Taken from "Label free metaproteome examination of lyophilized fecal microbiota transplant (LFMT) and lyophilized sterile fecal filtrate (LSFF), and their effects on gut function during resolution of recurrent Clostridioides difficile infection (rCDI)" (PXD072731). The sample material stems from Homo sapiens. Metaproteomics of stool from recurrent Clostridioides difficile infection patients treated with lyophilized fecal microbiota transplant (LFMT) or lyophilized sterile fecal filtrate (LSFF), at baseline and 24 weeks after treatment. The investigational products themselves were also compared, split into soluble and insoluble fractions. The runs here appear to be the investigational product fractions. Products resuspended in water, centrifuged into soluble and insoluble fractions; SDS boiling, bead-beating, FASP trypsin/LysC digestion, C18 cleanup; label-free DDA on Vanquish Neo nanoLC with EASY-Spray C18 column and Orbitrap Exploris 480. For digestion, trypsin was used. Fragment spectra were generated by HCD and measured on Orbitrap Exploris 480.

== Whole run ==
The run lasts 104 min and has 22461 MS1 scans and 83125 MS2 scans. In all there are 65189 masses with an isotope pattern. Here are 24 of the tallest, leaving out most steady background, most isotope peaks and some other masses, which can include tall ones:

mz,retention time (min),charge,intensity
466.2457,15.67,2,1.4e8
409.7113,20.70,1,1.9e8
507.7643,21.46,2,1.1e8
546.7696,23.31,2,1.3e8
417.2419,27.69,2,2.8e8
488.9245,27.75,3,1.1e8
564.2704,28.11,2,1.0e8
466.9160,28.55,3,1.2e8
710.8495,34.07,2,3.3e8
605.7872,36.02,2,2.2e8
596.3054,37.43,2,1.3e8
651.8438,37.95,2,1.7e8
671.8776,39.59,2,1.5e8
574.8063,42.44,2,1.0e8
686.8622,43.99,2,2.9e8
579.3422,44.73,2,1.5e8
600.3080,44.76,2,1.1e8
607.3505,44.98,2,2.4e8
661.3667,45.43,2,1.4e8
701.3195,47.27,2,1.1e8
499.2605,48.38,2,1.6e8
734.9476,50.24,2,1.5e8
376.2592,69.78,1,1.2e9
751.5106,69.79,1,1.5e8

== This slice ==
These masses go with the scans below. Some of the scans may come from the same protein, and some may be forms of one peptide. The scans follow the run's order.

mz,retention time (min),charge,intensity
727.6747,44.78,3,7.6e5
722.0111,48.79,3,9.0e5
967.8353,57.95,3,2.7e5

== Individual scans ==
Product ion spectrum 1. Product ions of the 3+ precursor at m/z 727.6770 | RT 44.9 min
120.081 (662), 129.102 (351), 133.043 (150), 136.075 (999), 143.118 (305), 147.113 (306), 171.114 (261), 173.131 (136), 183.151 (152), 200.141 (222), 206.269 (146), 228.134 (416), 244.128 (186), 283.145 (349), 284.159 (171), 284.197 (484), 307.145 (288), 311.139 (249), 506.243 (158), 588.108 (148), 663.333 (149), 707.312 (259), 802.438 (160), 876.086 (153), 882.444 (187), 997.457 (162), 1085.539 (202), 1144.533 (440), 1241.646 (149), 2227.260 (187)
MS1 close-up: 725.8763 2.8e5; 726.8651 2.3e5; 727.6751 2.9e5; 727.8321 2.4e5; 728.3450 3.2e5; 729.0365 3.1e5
Annotated peaks: 147.113 y1 +K, 307.145 y2 +C(cam), 506.243 y4 +AQ, 707.312 y6 +NS, 171.114 b2 +GI, 284.197 b3 +I, 129.102 y1-18, 143.118 a2, 133.043 Imm-C(cam)
Shortlist:
- GIIINLENGELC(cam)M(ox)NSAQC(cam)K picked at isotope +1 (strong, 90%)

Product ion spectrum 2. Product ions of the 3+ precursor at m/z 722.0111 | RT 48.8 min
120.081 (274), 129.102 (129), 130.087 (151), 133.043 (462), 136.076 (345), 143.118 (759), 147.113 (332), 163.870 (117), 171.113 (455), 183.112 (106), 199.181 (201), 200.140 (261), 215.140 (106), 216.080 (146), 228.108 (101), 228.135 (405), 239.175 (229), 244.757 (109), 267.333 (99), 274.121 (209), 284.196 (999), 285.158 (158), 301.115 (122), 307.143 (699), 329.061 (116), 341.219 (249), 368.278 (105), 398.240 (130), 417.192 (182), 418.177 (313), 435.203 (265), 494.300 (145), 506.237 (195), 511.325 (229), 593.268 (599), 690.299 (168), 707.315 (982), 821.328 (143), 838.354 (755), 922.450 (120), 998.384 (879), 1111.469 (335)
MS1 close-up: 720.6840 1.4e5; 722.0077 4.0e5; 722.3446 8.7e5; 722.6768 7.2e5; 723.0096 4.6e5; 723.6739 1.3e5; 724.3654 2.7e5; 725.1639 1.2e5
Annotated peaks: 147.113 y1 +K, 307.143 y2 +C(cam), 435.203 y3 +Q, 506.237 y4 +A, 593.268 y5 +S, 707.315 y6 +N, 838.354 y7 +M, 998.384 y8 +C(cam), 1111.469 y9 +L, 171.113 b2 +GI, 284.196 b3 +I, 511.325 b5 +IN, 129.102 y1-18, 130.087 y1-17, 417.192 y3-18, 418.177 y3-17, 821.328 y7-17, 494.300 b5-17, 143.118 a2, 200.140 internal-IN-28, 228.135 internal-IN, 274.121 internal-LC(cam), 301.115 internal-ENG, 341.219 internal-IIN, 133.043 Imm-C(cam)
Shortlist:
- GIIINLENGELC(cam)MNSAQC(cam)K (very strong, 99%)

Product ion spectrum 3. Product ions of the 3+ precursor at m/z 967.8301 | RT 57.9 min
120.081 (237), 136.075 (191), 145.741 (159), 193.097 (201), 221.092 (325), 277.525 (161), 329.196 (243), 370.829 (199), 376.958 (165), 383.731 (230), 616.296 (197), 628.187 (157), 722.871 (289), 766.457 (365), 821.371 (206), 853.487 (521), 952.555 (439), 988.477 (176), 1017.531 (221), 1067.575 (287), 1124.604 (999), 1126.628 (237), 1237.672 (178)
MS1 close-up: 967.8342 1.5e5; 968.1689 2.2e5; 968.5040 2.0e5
Annotated peaks: 329.196 y3 +GPR, 766.457 y7, 383.731 y7(2+), 853.487 y8 +S, 952.555 y9 +V, 1067.575 y10 +D, 1124.604 y11 +G, 221.092 b2 +GY, 193.097 a2, 120.081 Imm-F, 136.075 Imm-Y
Shortlist:
- GYLPGQGPFVAAFASSNLGDVSPNILGPR (strong, 90%)

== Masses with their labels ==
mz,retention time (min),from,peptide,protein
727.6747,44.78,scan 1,GIIINLENGELC(cam)M(ox)NSAQC(cam)K picked at isotope +1,CLPS
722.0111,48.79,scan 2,GIIINLENGELC(cam)MNSAQC(cam)K,CLPS
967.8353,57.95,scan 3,GYLPGQGPFVAAFASSNLGDVSPNILGPR,ASAH2